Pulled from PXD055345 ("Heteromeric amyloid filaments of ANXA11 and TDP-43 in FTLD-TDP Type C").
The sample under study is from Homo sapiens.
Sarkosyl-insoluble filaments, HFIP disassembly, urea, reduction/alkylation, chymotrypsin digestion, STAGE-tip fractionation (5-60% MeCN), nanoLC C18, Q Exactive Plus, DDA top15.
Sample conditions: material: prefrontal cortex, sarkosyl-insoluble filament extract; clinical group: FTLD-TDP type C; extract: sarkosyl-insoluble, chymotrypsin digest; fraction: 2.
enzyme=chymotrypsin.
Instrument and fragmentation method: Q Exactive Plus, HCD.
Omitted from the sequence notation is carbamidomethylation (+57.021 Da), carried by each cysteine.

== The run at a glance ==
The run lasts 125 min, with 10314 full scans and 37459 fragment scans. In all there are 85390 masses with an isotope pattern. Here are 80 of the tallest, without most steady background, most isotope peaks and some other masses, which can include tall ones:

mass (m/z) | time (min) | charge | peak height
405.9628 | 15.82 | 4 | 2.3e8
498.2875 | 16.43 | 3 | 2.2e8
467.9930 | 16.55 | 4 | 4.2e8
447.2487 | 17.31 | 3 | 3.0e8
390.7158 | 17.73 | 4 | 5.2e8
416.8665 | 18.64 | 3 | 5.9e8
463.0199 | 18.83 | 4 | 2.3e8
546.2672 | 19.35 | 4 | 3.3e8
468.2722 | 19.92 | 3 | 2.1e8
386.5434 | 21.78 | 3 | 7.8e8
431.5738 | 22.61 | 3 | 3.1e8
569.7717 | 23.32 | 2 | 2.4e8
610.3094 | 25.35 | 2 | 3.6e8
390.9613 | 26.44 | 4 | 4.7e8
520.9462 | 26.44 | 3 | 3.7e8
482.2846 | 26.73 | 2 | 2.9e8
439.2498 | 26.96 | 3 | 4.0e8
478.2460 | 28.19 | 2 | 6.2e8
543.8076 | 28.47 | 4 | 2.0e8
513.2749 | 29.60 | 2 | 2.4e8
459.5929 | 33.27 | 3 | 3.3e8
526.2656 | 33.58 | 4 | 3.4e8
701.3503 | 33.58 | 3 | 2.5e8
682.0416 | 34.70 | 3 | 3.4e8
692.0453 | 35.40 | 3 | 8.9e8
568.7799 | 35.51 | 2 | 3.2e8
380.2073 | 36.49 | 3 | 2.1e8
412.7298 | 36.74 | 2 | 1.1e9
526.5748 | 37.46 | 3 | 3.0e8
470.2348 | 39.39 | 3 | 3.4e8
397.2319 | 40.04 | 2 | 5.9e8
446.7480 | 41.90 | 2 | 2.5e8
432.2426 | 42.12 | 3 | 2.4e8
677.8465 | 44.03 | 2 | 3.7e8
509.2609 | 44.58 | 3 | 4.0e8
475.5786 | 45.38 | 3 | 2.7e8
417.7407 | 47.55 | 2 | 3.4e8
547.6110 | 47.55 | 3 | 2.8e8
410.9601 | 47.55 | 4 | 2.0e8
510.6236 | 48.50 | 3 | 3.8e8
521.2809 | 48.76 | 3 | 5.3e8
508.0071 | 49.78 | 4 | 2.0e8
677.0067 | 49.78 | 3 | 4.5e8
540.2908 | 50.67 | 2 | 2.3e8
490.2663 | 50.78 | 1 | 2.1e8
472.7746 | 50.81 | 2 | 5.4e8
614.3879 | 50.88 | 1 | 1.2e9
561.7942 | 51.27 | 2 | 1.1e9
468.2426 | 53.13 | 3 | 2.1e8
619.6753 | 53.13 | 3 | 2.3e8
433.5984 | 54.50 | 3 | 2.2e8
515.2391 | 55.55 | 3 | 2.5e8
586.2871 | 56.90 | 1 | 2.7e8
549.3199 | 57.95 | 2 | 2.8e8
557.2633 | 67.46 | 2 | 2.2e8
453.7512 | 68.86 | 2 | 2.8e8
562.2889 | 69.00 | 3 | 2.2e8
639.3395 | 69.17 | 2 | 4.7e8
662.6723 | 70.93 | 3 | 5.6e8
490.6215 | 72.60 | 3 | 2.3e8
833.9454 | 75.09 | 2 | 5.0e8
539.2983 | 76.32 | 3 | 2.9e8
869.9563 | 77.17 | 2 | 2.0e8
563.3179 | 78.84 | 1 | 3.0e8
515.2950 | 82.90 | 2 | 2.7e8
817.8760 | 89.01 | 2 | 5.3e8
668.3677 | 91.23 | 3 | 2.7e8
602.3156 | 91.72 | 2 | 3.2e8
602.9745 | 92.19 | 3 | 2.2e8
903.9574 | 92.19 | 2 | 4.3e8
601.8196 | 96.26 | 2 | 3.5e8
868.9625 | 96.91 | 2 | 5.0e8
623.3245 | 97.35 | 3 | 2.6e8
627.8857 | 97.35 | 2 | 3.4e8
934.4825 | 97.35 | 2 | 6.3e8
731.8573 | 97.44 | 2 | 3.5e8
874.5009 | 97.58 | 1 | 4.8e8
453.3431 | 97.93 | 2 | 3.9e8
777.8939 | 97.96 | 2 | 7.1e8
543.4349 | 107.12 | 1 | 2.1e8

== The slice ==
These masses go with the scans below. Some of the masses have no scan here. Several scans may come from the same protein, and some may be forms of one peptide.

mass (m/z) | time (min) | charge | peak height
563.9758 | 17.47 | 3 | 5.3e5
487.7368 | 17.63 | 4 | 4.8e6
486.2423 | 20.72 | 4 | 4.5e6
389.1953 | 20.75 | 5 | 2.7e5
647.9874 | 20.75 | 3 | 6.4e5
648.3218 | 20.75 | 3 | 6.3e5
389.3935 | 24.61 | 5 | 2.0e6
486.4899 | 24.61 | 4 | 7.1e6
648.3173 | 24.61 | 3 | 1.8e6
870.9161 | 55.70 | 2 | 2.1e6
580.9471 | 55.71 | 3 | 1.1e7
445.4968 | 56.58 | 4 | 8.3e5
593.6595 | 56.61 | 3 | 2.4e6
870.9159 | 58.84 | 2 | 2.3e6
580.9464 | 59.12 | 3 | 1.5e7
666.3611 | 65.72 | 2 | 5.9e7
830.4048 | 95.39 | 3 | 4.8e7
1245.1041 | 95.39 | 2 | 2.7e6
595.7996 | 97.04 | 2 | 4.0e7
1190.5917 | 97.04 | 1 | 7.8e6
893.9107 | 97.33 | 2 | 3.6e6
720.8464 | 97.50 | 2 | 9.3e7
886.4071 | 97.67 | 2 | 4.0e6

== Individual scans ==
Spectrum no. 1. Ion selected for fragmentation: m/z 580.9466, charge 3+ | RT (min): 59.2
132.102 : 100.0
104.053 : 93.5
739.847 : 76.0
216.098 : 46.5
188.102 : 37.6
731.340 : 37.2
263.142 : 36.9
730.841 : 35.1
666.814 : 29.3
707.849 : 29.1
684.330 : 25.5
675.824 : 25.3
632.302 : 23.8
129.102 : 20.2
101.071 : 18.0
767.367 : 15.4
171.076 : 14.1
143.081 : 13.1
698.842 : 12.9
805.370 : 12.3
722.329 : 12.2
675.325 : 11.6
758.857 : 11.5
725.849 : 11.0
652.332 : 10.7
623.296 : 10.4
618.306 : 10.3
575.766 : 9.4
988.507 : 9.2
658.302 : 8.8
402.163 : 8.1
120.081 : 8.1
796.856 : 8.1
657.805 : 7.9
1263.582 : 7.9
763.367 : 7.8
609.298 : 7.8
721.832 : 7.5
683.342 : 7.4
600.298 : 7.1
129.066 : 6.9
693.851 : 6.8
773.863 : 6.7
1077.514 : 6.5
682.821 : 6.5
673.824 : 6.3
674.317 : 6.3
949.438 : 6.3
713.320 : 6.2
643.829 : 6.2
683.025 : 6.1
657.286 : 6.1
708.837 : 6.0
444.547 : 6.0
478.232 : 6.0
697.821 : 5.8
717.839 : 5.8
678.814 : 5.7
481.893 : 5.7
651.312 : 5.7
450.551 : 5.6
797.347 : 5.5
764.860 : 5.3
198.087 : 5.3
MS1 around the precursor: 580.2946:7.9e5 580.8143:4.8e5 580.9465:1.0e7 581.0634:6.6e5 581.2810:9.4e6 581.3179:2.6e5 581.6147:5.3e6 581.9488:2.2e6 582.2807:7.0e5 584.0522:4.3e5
Best hit: NTGEKTTM(+15.99)RDLSQML (confidence 0.99)
Protein: Syntaxin-binding protein 1 (STXBP1, P61764)
Fragment annotation:
* 101.071 = Imm-Q
* 104.053 = Imm-M
* 132.102 = y1+
* 188.102 = a2+
* 198.087 = b2-H2O+
* 216.098 = b2+
* 263.142 = y2+
* 402.163 = b4+
* 478.232 = y4+
* 575.766 = b10++
* 623.296 = b11-H2O++
* 632.302 = b11++
* 666.814 = b12-H2O++
* 675.824 = b12++
* 725.849 = y12-H2O++
* 730.841 = b13-H2O++
* 731.340 = b13-NH3++
* 739.847 = b13++
* 763.367 = y13++
* 796.856 = b14-NH3++
* 805.370 = b14++

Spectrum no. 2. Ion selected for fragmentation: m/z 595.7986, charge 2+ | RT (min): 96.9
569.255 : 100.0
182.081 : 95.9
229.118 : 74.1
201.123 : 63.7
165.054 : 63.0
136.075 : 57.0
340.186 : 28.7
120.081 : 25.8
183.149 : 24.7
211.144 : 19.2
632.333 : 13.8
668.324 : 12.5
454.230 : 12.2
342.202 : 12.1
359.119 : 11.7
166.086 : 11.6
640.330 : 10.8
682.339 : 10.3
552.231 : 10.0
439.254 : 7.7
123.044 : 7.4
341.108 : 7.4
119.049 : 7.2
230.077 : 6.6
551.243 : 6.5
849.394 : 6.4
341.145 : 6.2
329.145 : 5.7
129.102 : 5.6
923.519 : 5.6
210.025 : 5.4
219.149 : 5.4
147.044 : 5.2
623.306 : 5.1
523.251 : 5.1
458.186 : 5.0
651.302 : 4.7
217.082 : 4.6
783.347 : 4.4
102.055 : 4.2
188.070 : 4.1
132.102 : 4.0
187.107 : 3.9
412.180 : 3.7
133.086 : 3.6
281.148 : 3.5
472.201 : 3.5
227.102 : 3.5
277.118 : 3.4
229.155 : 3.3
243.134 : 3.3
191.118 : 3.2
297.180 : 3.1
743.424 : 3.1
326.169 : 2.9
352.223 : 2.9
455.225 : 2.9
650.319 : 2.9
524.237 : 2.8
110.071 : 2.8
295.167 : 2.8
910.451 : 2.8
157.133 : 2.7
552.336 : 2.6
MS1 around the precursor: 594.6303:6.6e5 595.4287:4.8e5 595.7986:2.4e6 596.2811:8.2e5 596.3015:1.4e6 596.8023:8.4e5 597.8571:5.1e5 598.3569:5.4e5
Best hit: DLLPIENDVY (confidence 0.99)
Protein: Syntaxin-binding protein 1 (STXBP1, P61764)
Fragment annotation:
* 102.055 = Imm-E
* 136.075 = Imm-Y
* 182.081 = y1+
* 201.123 = a2+
* 229.118 = b2+
* 281.148 = y2+
* 329.145 = int(NDV)
* 340.186 = int(PIE)
* 341.108 = int(END-H2O)
* 342.202 = b3+
* 359.119 = int(END)
* 439.254 = b4+
* 454.230 = int(PIEN)
* 458.186 = int(ENDV)
* 472.201 = int(IEND)
* 552.336 = b5+
* 569.255 = int(PIEND)
* 668.324 = int(PIENDV)
* 849.394 = y7+
* 910.451 = b8+

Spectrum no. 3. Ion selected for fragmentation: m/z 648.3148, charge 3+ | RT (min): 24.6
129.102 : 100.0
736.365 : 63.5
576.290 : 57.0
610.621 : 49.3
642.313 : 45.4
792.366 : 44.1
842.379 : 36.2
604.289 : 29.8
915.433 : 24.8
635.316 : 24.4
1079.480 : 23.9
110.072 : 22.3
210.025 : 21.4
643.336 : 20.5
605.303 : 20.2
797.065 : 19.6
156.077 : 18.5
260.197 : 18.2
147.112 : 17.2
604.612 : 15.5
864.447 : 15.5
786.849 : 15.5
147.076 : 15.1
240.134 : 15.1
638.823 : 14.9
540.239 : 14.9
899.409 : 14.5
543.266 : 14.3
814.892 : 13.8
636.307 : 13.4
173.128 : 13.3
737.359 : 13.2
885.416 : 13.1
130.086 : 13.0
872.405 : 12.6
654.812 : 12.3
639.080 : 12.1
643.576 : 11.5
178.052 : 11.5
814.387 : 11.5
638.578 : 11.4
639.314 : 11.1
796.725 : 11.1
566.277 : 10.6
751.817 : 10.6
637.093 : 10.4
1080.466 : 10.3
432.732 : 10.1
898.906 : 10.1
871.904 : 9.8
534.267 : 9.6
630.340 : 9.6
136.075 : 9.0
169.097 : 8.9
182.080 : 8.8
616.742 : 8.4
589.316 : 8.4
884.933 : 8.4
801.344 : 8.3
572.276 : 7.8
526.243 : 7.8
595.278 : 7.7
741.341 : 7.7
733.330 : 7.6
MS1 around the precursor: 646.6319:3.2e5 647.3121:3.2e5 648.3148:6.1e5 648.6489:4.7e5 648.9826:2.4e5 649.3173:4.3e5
Best hit: SSSKRMN(+0.98)TGEKTTMRDL (confidence 0.90)
Protein: Syntaxin-binding protein 1 (STXBP1, P61764)
Fragment annotation:
* 147.076 = a2+
* 432.732 = y7++
* 534.267 = y4+
* 540.239 = b10++
* 576.290 = y10++
* 595.278 = b11-H2O++
* 604.289 = b11++
* 635.316 = y5+
* 642.313 = parent-H2O+++
* 654.812 = b12++
* 736.365 = y6+
* 792.366 = b7+
* 864.447 = y7+
* 884.933 = y15++
* 1079.480 = b10+

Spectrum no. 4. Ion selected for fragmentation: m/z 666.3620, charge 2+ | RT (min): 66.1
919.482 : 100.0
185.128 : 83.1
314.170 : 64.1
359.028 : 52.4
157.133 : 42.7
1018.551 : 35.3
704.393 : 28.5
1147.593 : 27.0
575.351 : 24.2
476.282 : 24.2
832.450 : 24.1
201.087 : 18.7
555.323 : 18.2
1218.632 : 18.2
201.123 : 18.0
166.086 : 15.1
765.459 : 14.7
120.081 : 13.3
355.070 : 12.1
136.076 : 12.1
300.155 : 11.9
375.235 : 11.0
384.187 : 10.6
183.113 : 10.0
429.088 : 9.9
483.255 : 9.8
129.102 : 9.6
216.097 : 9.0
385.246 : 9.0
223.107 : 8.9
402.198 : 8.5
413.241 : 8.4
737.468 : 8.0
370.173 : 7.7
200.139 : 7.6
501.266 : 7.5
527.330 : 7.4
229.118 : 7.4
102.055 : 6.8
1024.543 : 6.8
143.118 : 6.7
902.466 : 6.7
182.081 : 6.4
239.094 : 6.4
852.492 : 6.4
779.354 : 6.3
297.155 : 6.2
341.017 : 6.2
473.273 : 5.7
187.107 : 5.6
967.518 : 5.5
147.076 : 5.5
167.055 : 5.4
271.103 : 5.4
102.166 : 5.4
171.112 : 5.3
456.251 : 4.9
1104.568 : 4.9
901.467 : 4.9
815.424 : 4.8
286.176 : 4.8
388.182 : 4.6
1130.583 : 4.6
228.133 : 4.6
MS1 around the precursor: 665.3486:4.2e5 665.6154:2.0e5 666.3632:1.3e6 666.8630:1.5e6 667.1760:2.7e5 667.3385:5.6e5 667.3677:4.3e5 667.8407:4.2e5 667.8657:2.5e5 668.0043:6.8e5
Best hit: IAEVSQEVTRSL (confidence 0.99)
Protein: Syntaxin-binding protein 1 (STXBP1, P61764)
Fragment annotation:
* 102.055 = Imm-E
* 157.133 = a2+
* 185.128 = b2+
* 187.107 = int(VS)
* 201.087 = int(AE)
* 201.123 = y2-H2O+
* 216.097 = int(SQ)
* 229.118 = int(EV)
* 286.176 = a3+
* 300.155 = int(AEV)
* 314.170 = b3+
* 375.235 = y3+
* 385.246 = a4+
* 413.241 = b4+
* 476.282 = y4+
* 501.266 = y9-NH3++
* 575.351 = y5+
* 704.393 = y6+
* 815.424 = y7-NH3+
* 832.450 = y7+
* 901.467 = y8-H2O+
* 919.482 = y8+
* 1018.551 = y9+
* 1147.593 = y10+
* 1218.632 = y11+

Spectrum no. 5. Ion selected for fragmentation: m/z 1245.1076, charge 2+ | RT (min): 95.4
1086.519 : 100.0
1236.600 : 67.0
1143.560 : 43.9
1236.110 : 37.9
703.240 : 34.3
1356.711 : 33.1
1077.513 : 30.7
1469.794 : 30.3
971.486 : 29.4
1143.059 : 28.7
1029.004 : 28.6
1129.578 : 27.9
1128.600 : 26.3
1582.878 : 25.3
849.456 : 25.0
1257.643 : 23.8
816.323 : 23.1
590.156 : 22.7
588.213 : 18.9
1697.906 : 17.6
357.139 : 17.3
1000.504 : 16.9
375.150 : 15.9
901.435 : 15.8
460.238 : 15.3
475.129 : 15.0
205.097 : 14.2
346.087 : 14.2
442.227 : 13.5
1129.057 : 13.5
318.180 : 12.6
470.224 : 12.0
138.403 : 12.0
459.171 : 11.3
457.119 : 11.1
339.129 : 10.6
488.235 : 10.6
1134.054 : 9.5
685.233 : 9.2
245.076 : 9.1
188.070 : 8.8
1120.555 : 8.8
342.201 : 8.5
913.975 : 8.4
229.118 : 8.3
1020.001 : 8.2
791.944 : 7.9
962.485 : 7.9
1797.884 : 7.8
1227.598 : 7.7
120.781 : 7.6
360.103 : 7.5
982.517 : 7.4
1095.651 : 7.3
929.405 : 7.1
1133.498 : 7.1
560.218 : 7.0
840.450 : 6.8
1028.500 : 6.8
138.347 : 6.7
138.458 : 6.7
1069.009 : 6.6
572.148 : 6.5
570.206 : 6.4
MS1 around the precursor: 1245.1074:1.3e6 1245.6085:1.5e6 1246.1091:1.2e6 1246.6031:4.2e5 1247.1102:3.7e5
Best hit: ETSGIGEARVKEVLLDEDDDLW (confidence 0.99)
Protein: Syntaxin-binding protein 1 (STXBP1, P61764)
Fragment annotation:
* 205.097 = y1+
* 229.118 = int(EV)
* 245.076 = int(DE)
* 318.180 = y2+
* 342.201 = int(EVL)
* 346.087 = int(DDD)
* 357.139 = b4-H2O+
* 360.103 = int(DED)
* 375.150 = b4+
* 459.171 = int(DDDL)
* 460.238 = a5+
* 470.224 = b5-H2O+
* 475.129 = int(DEDD)
* 488.235 = b5+
* 791.944 = b15++
* 840.450 = b16-H2O++
* 849.456 = b16++
* 901.435 = b9+
* 913.975 = b17++
* 962.485 = b18-H2O++
* 971.486 = b18++
* 1000.504 = b10+
* 1020.001 = b19-H2O++
* 1029.004 = b19++
* 1077.513 = b20-H2O++
* 1086.519 = b20++
* 1128.600 = b11+
* 1133.498 = y9+
* 1134.054 = b21-H2O++
* 1143.059 = b21++
* 1143.560 = b21++ iso1
* 1236.600 = parent-NH3++
* 1257.643 = b12+
* 1356.711 = b13+
* 1469.794 = b14+
* 1582.878 = b15+
* 1697.906 = b16+
* 1797.884 = y15-H2O+

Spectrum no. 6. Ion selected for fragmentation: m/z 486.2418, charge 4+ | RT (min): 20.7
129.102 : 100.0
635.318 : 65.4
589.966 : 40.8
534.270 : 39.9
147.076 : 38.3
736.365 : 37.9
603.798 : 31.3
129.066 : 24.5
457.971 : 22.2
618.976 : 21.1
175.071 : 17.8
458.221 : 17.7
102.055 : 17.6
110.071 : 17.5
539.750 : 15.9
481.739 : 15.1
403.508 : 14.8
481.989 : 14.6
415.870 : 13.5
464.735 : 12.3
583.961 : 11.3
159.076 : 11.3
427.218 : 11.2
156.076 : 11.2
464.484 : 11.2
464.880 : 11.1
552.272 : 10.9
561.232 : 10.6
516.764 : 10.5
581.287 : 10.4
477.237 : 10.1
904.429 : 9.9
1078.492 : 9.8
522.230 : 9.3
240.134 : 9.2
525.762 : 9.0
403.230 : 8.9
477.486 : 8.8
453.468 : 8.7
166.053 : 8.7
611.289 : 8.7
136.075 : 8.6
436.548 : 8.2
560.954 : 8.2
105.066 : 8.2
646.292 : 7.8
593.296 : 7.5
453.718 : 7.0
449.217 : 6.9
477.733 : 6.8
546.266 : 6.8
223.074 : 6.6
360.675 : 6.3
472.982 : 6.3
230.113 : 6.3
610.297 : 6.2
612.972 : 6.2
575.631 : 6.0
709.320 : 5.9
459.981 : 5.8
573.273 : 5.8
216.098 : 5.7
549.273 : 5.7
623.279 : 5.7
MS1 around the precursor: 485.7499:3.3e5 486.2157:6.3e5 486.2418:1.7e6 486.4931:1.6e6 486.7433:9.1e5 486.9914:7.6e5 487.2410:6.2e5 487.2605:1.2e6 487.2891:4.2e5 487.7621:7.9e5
Relative to scan 3, the neutral mass is about 0.98 Da lighter. The peaks in common include scan 3's y4+, y5+ and y6+. Moved by the same mass, divided by the ion's charge: scan 3's b10+ to 1078.492, b10++ to 539.750, b11++ to 603.798.
Best hit: SSSKRMNTGEKTTMRDL (confidence 0.99)
Protein: Syntaxin-binding protein 1 (STXBP1, P61764)
Fragment annotation:
* 102.055 = Imm-E
* 147.076 = a2+
* 159.076 = int(TG)
* 175.071 = b2+
* 216.098 = int(NT)
* 403.230 = y3+
* 436.548 = b12+++
* 464.484 = y16++++
* 464.735 = y16++++ iso1
* 481.739 = parent-H2O++++
* 481.989 = parent-NH3++++
* 516.764 = y9-H2O++
* 525.762 = y9++
* 534.270 = y4+
* 539.750 = b10++
* 560.954 = y14+++
* 589.966 = y15+++
* 603.798 = b11++
* 618.976 = y16+++
* 635.318 = y5+
* 736.365 = y6+
* 1078.492 = b10+

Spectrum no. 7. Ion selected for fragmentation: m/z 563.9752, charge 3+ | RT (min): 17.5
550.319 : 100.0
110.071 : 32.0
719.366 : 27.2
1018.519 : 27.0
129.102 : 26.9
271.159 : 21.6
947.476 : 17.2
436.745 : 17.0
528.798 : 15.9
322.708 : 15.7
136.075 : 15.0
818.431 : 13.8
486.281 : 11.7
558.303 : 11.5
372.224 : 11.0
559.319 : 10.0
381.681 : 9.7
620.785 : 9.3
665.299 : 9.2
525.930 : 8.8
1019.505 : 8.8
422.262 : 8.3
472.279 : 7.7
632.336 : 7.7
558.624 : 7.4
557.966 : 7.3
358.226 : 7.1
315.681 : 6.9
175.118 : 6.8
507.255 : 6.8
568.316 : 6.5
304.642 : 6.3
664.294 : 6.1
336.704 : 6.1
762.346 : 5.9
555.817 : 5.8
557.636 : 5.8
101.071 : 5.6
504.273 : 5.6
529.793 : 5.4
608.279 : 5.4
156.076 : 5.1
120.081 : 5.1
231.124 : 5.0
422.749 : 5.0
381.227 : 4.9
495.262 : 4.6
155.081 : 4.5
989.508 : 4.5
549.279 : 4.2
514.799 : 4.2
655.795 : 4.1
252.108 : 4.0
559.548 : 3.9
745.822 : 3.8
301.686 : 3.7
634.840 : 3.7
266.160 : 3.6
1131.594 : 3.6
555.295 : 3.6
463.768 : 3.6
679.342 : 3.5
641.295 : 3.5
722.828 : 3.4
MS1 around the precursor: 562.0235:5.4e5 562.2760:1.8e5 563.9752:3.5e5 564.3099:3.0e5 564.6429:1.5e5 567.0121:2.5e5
Best hit: RHKHIAEVSQEVTR (confidence 0.99)
Protein: Syntaxin-binding protein 1 (STXBP1, P61764)
Fragment annotation:
* 101.071 = Imm-Q
* 110.071 = Imm-H
* 175.118 = y1+
* 271.159 = b4-H2O++
* 336.704 = b5++
* 372.224 = b6++
* 422.262 = b3+
* 436.745 = b7++
* 486.281 = b8++
* 504.273 = y4+
* 529.793 = b9++
* 557.966 = parent-H2O+++
* 558.303 = parent-NH3+++
* 559.319 = b4+
* 632.336 = y5+
* 634.840 = y11++
* 719.366 = y6+
* 818.431 = y7+
* 947.476 = y8+
* 1018.519 = y9+
* 1131.594 = y10+

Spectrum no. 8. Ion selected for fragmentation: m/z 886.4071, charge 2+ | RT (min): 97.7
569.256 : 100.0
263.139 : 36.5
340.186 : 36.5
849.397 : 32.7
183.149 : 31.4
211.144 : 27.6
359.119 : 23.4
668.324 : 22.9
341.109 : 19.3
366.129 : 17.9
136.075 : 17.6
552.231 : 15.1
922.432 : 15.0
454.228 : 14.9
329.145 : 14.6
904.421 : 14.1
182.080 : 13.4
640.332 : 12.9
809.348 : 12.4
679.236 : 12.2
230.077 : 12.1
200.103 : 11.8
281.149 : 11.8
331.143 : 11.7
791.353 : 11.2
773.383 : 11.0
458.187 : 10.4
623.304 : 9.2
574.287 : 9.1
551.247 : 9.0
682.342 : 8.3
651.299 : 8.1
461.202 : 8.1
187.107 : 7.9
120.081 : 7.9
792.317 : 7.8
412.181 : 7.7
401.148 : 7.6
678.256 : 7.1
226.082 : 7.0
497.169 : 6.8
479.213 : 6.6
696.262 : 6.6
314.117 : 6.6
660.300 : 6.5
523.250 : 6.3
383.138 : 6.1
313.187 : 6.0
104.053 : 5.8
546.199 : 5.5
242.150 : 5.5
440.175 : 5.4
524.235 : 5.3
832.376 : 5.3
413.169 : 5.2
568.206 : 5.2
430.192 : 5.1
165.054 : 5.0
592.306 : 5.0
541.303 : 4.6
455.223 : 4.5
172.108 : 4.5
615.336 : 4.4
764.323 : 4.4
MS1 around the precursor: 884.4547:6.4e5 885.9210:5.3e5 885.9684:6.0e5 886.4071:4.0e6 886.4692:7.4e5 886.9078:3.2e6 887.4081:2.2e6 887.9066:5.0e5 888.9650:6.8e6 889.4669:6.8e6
Best hit: QAMSYDLLPIEN(+0.98)DVY (confidence 0.70) or QAMSYDLLPIENDVY at M+1 (confidence 0.20)
A deamidated peptide is hard to tell from a heavier isotope of the unmodified one.
Protein: Syntaxin-binding protein 1 (STXBP1, P61764)
Fragment annotation, assuming the first:
* 104.053 = Imm-M
* 136.075 = Imm-Y
* 172.108 = a2+
* 182.080 = y1+
* 200.103 = b2+
* 263.139 = y2-H2O+
* 281.149 = y2+
* 314.117 = b3-NH3+
* 331.143 = b3+
* 340.186 = int(PIE)
* 366.129 = int(SYD)
* 401.148 = b4-NH3+
* 479.213 = int(SYDL)
* 497.169 = int(MSYD)
* 678.256 = b6-H2O+
* 679.236 = b6-NH3+
* 696.262 = b6+
* 792.317 = b7-NH3+
* 809.348 = b7+
* 832.376 = y7-H2O+
* 904.421 = b8-H2O+
* 922.432 = b8+

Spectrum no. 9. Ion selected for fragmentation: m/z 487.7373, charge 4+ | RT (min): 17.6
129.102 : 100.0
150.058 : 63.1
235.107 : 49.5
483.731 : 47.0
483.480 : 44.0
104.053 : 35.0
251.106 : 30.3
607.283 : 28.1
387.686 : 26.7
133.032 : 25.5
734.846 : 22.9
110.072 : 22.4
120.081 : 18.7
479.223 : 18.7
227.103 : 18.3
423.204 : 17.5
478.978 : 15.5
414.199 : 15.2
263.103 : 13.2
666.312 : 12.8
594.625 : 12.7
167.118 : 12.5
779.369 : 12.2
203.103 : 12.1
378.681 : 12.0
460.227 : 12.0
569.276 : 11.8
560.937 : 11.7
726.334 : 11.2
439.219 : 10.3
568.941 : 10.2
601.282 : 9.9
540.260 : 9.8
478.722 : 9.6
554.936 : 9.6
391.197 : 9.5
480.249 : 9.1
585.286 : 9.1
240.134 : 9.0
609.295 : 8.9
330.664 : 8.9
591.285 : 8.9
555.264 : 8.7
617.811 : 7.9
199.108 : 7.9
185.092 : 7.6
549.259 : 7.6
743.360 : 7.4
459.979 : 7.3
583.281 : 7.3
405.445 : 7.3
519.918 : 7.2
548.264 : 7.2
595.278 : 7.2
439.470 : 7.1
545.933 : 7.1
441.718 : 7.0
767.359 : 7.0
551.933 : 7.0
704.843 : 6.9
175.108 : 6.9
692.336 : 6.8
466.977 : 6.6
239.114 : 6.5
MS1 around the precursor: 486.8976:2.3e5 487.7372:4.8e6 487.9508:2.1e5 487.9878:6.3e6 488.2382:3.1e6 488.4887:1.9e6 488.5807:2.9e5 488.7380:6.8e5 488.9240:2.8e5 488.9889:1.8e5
Best hit: KDFSSSKRMNTGEKTTM (confidence 0.99)
Protein: Syntaxin-binding protein 1 (STXBP1, P61764)
Fragment annotation:
* 104.053 = Imm-M
* 120.081 = Imm-F
* 150.058 = y1+
* 227.103 = b2-NH3+
* 251.106 = y2+
* 391.197 = b3+
* 480.249 = y4+
* 483.480 = parent-NH3++++
* 483.731 = parent-NH3++++ iso1
* 519.918 = y14+++
* 568.941 = y15+++
* 569.276 = y15+++ iso1
* 591.285 = b10++
* 607.283 = y16+++
* 609.295 = y5+
* 666.312 = y6+
* 692.336 = y12++
* 726.334 = b13-NH3++
* 734.846 = b13++
* 767.359 = y7+
* 779.369 = y14++

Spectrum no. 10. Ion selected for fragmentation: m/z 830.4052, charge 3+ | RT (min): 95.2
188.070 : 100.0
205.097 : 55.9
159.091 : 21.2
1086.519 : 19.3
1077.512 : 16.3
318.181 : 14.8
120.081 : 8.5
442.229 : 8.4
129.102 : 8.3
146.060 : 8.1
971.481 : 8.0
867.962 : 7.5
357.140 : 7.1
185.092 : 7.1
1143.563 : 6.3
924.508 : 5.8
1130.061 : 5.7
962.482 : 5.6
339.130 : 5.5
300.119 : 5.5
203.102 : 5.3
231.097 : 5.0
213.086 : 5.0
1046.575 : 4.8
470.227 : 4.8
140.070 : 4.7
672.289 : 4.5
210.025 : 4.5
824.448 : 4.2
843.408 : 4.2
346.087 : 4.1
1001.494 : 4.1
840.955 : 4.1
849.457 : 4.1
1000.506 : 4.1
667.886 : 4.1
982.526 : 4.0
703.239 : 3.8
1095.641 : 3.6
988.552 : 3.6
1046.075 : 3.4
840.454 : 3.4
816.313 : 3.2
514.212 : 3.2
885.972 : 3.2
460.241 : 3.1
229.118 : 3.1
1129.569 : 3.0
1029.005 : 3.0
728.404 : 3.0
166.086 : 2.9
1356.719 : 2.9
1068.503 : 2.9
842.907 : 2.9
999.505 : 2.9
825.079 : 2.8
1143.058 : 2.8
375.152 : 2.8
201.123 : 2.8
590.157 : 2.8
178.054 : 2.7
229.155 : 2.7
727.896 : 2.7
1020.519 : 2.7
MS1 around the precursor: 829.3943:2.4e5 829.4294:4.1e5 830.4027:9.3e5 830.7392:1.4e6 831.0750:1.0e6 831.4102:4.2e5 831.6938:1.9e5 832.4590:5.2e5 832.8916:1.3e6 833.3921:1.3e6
The same neutral mass as scan 5, at another charge and at about the same time. The peaks in common include scan 5's b10+, b13+, b16++, b19++, b20++, b21++, y1+ and y2+.
Best hit: ETSGIGEARVKEVLLDEDDDLW (confidence 0.90)
Protein: Syntaxin-binding protein 1 (STXBP1, P61764)
Fragment annotation:
* 159.091 = Imm-W
* 201.123 = int(EV-CO)
* 203.102 = a2+
* 205.097 = y1+
* 213.086 = b2-H2O+
* 229.118 = int(EV)
* 231.097 = b2+
* 300.119 = b3-H2O+
* 318.181 = y2+
* 346.087 = int(DDD)
* 357.140 = b4-H2O+
* 375.152 = b4+
* 470.227 = b5-H2O+
* 840.454 = b16-H2O++
* 840.955 = b16-H2O++ iso1
* 849.457 = b16++
* 962.482 = b18-H2O++
* 1000.506 = b10+
* 1001.494 = y17++
* 1029.005 = b19++
* 1077.512 = b20-H2O++
* 1086.519 = b20++
* 1130.061 = y20++
* 1143.058 = b21++
* 1143.563 = b21++ iso1
* 1356.719 = b13+

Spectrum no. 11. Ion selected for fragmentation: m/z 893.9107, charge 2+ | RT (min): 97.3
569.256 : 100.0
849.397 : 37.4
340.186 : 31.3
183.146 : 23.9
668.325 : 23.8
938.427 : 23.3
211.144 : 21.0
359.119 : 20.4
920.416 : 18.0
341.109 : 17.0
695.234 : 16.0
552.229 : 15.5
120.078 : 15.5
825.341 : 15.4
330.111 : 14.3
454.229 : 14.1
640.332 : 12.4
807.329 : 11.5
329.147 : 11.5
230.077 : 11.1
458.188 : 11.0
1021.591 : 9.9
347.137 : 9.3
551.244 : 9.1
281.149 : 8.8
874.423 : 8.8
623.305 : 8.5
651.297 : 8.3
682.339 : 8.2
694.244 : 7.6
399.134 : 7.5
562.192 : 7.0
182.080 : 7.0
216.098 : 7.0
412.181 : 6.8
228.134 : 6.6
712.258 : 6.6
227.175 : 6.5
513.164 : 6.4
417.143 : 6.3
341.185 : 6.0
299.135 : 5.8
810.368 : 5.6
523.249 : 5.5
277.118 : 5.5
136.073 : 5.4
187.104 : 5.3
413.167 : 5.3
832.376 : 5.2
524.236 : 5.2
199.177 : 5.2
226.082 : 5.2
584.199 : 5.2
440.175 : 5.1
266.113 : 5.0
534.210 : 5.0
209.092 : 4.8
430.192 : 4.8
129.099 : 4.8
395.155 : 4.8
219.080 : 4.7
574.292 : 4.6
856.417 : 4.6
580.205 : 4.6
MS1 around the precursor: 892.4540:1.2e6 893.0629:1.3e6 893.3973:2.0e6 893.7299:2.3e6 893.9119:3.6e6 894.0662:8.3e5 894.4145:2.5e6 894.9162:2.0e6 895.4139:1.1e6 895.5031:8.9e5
Against scan 2, this peptide measures about 596.22 Da heavier. Shared peaks include scan 2's y1+, y2+ and y7+. Moved by the same mass: scan 2's b2+ to 825.341 (b7+ here), b3+ to 938.427 (b8+ here).
Best hit: QAM(+15.99)SYDLLPIENDVY (confidence 0.90)
Protein: Syntaxin-binding protein 1 (STXBP1, P61764)
Fragment annotation:
* 182.080 = y1+
* 281.149 = y2+
* 329.147 = int(NDV)
* 330.111 = b3-NH3+
* 340.186 = int(PIE)
* 341.109 = int(END-H2O)
* 347.137 = b3+
* 359.119 = int(END)
* 417.143 = b4-NH3+
* 454.229 = int(PIEN)
* 458.188 = int(ENDV)
* 513.164 = int(M(+15.99)SYD)
* 569.256 = int(PIEND)
* 580.205 = b5-NH3+
* 668.325 = int(PIENDV)
* 694.244 = b6-H2O+
* 695.234 = b6-NH3+
* 712.258 = b6+
* 807.329 = b7-H2O+
* 825.341 = b7+
* 832.376 = y7-NH3+
* 849.397 = y7+
* 874.423 = b8-CH4SO+
* 920.416 = b8-H2O+
* 938.427 = b8+

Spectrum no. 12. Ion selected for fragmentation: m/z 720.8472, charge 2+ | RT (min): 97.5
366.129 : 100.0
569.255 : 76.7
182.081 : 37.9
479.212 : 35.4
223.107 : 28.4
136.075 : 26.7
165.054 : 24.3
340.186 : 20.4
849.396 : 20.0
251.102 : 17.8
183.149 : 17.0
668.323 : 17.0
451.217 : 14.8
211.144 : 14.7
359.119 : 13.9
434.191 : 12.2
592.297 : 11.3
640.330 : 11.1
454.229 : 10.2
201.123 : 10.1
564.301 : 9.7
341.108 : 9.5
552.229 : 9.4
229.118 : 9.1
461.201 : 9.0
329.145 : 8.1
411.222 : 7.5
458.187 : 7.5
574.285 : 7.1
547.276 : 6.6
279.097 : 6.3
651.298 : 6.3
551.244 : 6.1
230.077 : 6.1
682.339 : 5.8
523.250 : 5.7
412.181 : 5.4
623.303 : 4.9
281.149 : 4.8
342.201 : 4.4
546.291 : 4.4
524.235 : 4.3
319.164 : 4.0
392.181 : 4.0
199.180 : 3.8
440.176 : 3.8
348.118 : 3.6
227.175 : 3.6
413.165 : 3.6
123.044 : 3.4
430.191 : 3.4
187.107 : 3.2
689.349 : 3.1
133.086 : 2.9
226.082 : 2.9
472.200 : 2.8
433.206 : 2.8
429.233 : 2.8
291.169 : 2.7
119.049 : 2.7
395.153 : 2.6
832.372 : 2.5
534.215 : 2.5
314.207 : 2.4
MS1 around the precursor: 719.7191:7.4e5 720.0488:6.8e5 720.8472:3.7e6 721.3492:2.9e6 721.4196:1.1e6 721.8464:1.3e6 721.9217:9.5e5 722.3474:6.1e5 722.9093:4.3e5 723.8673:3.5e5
Relative to scan 2, this peptide measures about 250.10 Da heavier. Recurring here: that scan's y1+, y2+ and y7+. Shifted by that mass: that scan's b2+ to 479.212 (b4+ here), b3+ to 592.297 (b5+ here), b4+ to 689.349 (b6+ here).
Best hit: SYDLLPIENDVY (confidence 0.99)
Protein: Syntaxin-binding protein 1 (STXBP1, P61764)
Fragment annotation:
* 136.075 = Imm-Y
* 182.081 = y1+
* 183.149 = int(LP-CO)
* 199.180 = int(LL-CO)
* 201.123 = int(DL-CO)
* 211.144 = int(LP)
* 223.107 = a2+
* 227.175 = int(LL)
* 229.118 = int(DL)
* 230.077 = int(ND)
* 251.102 = b2+
* 279.097 = int(YD)
* 281.149 = y2+
* 329.145 = int(NDV)
* 340.186 = int(PIE)
* 341.108 = int(END-H2O)
* 342.201 = int(DLL)
* 348.118 = b3-H2O+
* 359.119 = int(END)
* 366.129 = b3+
* 392.181 = int(YDL)
* 451.217 = a4+
* 454.229 = int(PIEN)
* 458.187 = int(ENDV)
* 461.201 = b4-H2O+
* 472.200 = int(IEND)
* 479.212 = b4+
* 564.301 = a5+
* 569.255 = int(PIEND)
* 574.285 = b5-H2O+
* 592.297 = b5+
* 668.323 = int(PIENDV)
* 689.349 = b6+
* 832.372 = y7-NH3+
* 849.396 = y7+

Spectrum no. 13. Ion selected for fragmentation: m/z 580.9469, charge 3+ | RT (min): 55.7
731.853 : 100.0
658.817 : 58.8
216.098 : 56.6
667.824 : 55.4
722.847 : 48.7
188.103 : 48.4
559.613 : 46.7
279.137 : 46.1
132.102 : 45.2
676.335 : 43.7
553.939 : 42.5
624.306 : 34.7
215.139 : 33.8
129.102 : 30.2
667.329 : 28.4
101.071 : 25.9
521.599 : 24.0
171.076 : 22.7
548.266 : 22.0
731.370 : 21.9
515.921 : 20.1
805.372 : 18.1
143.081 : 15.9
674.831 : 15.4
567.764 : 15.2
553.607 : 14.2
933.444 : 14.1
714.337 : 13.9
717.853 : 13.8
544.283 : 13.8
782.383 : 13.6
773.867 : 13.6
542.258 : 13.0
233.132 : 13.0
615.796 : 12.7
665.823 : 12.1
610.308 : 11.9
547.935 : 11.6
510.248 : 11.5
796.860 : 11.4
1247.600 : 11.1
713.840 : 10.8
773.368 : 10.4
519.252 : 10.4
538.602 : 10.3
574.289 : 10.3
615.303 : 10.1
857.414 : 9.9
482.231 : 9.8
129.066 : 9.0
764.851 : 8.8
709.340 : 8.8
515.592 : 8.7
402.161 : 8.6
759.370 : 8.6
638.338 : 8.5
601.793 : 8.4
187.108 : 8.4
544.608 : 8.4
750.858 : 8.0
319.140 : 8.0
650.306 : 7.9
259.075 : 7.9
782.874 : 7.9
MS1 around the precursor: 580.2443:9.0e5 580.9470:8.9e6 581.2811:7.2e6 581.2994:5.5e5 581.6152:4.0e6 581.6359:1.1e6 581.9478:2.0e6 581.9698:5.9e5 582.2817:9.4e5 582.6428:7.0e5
The same precursor as scan 1, but 3 min earlier. A modification may sit on another residue here, which would move the fragments between the two sites. Shared peaks include that scan's b2+, b4+, b14++ and y1+.
Best hit: NTGEKTTMRDLSQM(+15.99)L (confidence 0.99)
Protein: Syntaxin-binding protein 1 (STXBP1, P61764)
Fragment annotation:
* 101.071 = Imm-Q
* 132.102 = y1+
* 188.103 = a2+
* 215.139 = y2-CH4SO+
* 216.098 = b2+
* 279.137 = y2+
* 402.161 = b4+
* 510.248 = b9++
* 559.613 = parent-CH4SO+++
* 567.764 = b10++
* 615.303 = b11-H2O++
* 615.796 = b11-NH3++
* 624.306 = b11++
* 658.817 = b12-H2O++
* 667.824 = b12++
* 714.337 = b7-H2O+
* 722.847 = b13-H2O++
* 731.853 = b13++
* 796.860 = b14-NH3++
* 805.372 = b14++
* 1247.600 = b11+

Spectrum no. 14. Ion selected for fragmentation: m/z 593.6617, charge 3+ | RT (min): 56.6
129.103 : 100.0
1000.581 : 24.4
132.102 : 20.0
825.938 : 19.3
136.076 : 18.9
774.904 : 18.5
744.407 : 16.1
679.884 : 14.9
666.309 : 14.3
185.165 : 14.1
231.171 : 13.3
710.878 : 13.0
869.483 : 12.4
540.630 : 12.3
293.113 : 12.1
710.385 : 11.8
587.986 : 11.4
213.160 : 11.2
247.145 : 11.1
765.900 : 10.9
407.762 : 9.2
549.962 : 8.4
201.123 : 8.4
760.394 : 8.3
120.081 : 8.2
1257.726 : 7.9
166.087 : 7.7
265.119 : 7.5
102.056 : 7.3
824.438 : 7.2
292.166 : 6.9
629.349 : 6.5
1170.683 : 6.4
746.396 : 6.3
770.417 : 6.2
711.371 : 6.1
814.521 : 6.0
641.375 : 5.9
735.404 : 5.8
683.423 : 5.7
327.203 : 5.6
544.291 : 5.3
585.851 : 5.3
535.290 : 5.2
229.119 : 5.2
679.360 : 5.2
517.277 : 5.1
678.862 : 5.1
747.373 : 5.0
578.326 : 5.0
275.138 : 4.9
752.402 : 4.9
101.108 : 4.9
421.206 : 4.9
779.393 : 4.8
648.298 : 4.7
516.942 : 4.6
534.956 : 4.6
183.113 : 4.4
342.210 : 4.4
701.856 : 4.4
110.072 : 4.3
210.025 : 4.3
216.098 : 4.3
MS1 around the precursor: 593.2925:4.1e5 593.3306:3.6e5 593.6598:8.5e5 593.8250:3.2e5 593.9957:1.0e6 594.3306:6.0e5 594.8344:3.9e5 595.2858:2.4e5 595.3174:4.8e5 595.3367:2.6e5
Best hit: KYETSGIGEARVKEVL (confidence 0.99)
Protein: Syntaxin-binding protein 1 (STXBP1, P61764)
Fragment annotation:
* 101.108 = a1+
* 102.056 = Imm-E
* 132.102 = y1+
* 136.076 = Imm-Y
* 201.123 = int(EV-CO)
* 213.160 = y2-H2O+
* 229.119 = int(EV)
* 231.171 = y2+
* 265.119 = int(YE-CO)
* 275.138 = b2-NH3+
* 292.166 = b2+
* 293.113 = int(YE)
* 407.762 = y7++
* 421.206 = b3+
* 585.851 = y11++
* 587.986 = parent-NH3+++
* 648.298 = b6-H2O+
* 666.309 = b6+
* 679.884 = y13++
* 710.385 = b13++
* 735.404 = y14-H2O++
* 744.407 = y14++
* 765.900 = b14-H2O++
* 774.904 = b14++
* 779.393 = b7+
* 814.521 = y7+
* 824.438 = b15++
* 825.938 = y15++
* 1000.581 = y9+
* 1170.683 = y11+
* 1257.726 = y12+

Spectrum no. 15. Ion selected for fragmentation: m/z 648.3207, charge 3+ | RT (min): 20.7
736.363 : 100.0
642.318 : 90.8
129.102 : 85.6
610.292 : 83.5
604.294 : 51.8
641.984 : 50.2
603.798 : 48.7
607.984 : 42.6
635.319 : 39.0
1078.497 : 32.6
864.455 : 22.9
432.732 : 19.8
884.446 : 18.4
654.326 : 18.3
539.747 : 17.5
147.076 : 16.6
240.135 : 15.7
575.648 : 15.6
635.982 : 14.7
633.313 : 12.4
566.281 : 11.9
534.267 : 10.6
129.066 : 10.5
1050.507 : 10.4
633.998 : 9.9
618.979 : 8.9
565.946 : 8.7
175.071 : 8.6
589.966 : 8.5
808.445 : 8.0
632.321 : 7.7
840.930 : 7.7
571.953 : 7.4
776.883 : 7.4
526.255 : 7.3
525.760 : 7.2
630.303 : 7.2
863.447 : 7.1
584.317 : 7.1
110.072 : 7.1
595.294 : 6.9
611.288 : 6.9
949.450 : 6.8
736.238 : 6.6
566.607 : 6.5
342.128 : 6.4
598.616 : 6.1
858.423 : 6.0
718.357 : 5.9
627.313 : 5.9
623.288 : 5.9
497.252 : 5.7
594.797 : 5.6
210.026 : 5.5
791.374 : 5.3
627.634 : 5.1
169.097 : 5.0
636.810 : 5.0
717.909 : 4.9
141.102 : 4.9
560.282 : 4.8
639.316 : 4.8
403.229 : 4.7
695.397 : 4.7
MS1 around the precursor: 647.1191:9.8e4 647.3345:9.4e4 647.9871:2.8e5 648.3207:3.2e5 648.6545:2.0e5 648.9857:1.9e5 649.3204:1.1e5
Best hit: SSSKRMNTGEKTTMRDL at M+1 (confidence 0.99)
Protein: Syntaxin-binding protein 1 (STXBP1, P61764)
Fragment annotation:
* 147.076 = a2+
* 175.071 = b2+
* 403.229 = y3+
* 432.732 = y7++
* 497.252 = y8++
* 525.760 = y9++
* 534.267 = y4+
* 539.747 = b10++
* 589.966 = y15+++
* 594.797 = b11-H2O++
* 595.294 = b11-NH3++
* 603.798 = b11++
* 604.294 = b11++ iso1
* 618.979 = y16+++
* 633.313 = y11++
* 635.319 = y5+
* 641.984 = parent-H2O+++
* 642.318 = parent-NH3+++
* 654.326 = b12++
* 718.357 = y6-H2O+
* 736.363 = y6+
* 776.883 = y13++
* 791.374 = b7+
* 840.930 = y14++
* 864.455 = y7+
* 884.446 = y15++
* 949.450 = b9+
* 1050.507 = y9+
* 1078.497 = b10+

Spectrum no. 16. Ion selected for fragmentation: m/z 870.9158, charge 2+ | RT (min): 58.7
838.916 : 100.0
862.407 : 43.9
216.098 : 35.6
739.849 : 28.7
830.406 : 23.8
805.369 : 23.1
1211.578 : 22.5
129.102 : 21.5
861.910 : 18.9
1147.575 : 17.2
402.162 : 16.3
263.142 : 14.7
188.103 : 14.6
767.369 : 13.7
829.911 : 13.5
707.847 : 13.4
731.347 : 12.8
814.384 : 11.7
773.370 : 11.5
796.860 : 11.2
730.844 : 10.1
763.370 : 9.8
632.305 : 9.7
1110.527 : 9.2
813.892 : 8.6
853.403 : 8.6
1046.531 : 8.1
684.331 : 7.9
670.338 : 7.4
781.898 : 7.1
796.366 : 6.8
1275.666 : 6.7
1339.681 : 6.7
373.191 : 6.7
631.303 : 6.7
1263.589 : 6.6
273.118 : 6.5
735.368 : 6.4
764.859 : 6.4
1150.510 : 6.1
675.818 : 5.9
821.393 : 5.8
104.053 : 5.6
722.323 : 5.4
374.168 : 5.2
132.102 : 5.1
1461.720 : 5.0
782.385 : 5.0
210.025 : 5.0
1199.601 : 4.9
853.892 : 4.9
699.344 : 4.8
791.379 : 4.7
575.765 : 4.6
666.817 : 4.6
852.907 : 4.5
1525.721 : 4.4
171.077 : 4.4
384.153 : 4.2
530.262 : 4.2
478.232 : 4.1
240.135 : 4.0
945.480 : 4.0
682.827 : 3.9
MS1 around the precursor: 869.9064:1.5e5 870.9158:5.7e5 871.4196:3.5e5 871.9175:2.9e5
The same neutral mass as scan 1, at another charge and at about the same time. The peaks in common include that scan's b11++, b12++, b13++, b14++, y1+, y2+, y4+ and y13++.
Best hit: NTGEKTTM(+15.99)RDLSQML (confidence 0.99)
Protein: Syntaxin-binding protein 1 (STXBP1, P61764)
Fragment annotation:
* 104.053 = Imm-M
* 132.102 = y1+
* 188.103 = a2+
* 216.098 = b2+
* 263.142 = y2+
* 273.118 = b3+
* 373.191 = y3-H2O+
* 374.168 = a4+
* 384.153 = b4-H2O+
* 402.162 = b4+
* 478.232 = y4+
* 530.262 = b5+
* 575.765 = b10++
* 631.303 = b6+
* 632.305 = b11++
* 666.817 = b12-H2O++
* 670.338 = y11++
* 675.818 = b12++
* 730.844 = b13-H2O++
* 731.347 = b13-H2O++ iso1
* 739.849 = b13++
* 763.370 = y13++
* 781.898 = y14-CH4SO++
* 796.366 = b14-H2O++
* 796.860 = b14-NH3++
* 805.369 = b14++
* 813.892 = y14++
* 838.916 = parent-CH4SO++
* 861.910 = parent-H2O++
* 862.407 = parent-NH3++
* 945.480 = y8-CH4SO+
* 1046.531 = y9-CH4SO+
* 1110.527 = y9+
* 1147.575 = y10-CH4SO+
* 1150.510 = b10+
* 1199.601 = b11-CH4SO+
* 1211.578 = y10+
* 1263.589 = b11+
* 1275.666 = y11-CH4SO+
* 1339.681 = y11+
* 1525.721 = y13+

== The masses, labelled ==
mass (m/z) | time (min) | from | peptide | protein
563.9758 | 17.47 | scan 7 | RHKHIAEVSQEVTR | STXBP1
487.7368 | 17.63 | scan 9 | KDFSSSKRMNTGEKTTM | STXBP1
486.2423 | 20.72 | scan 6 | SSSKRMNTGEKTTMRDL | STXBP1
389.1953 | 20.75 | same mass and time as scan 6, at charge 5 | SSSKRMNTGEKTTMRDL | STXBP1
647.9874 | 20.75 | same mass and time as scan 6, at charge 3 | SSSKRMNTGEKTTMRDL | STXBP1
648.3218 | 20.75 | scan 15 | SSSKRMNTGEKTTMRDL at M+1 | STXBP1
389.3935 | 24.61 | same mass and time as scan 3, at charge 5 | SSSKRMN(+0.98)TGEKTTMRDL | STXBP1
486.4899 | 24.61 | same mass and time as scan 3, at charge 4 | SSSKRMN(+0.98)TGEKTTMRDL | STXBP1
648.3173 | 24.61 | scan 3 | SSSKRMN(+0.98)TGEKTTMRDL | STXBP1
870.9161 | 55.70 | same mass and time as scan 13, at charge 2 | NTGEKTTMRDLSQM(+15.99)L | STXBP1
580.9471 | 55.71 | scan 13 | NTGEKTTMRDLSQM(+15.99)L | STXBP1
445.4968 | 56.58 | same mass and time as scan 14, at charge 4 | KYETSGIGEARVKEVL | STXBP1
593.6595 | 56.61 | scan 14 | KYETSGIGEARVKEVL | STXBP1
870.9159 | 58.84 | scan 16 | NTGEKTTM(+15.99)RDLSQML | STXBP1
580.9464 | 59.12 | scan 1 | NTGEKTTM(+15.99)RDLSQML | STXBP1
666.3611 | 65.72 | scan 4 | IAEVSQEVTRSL | STXBP1
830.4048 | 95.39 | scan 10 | ETSGIGEARVKEVLLDEDDDLW | STXBP1
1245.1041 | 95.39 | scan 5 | ETSGIGEARVKEVLLDEDDDLW | STXBP1
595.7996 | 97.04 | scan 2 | DLLPIENDVY | STXBP1
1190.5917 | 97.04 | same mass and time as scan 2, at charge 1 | DLLPIENDVY | STXBP1
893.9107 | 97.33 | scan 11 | QAM(+15.99)SYDLLPIENDVY | STXBP1
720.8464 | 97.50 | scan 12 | SYDLLPIENDVY | STXBP1
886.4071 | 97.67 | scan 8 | QAMSYDLLPIEN(+0.98)DVY (uncertain) | STXBP1

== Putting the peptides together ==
- Scans 1, 2, 3, 4, 5, 6, 7, 8, 9, 10, 11, 12, 13, 14, 15 and 16: 10 peptides of Syntaxin-binding protein 1 (STXBP1, P61764). These scans cover residues 250-288 and 292-331 of its 594 residues.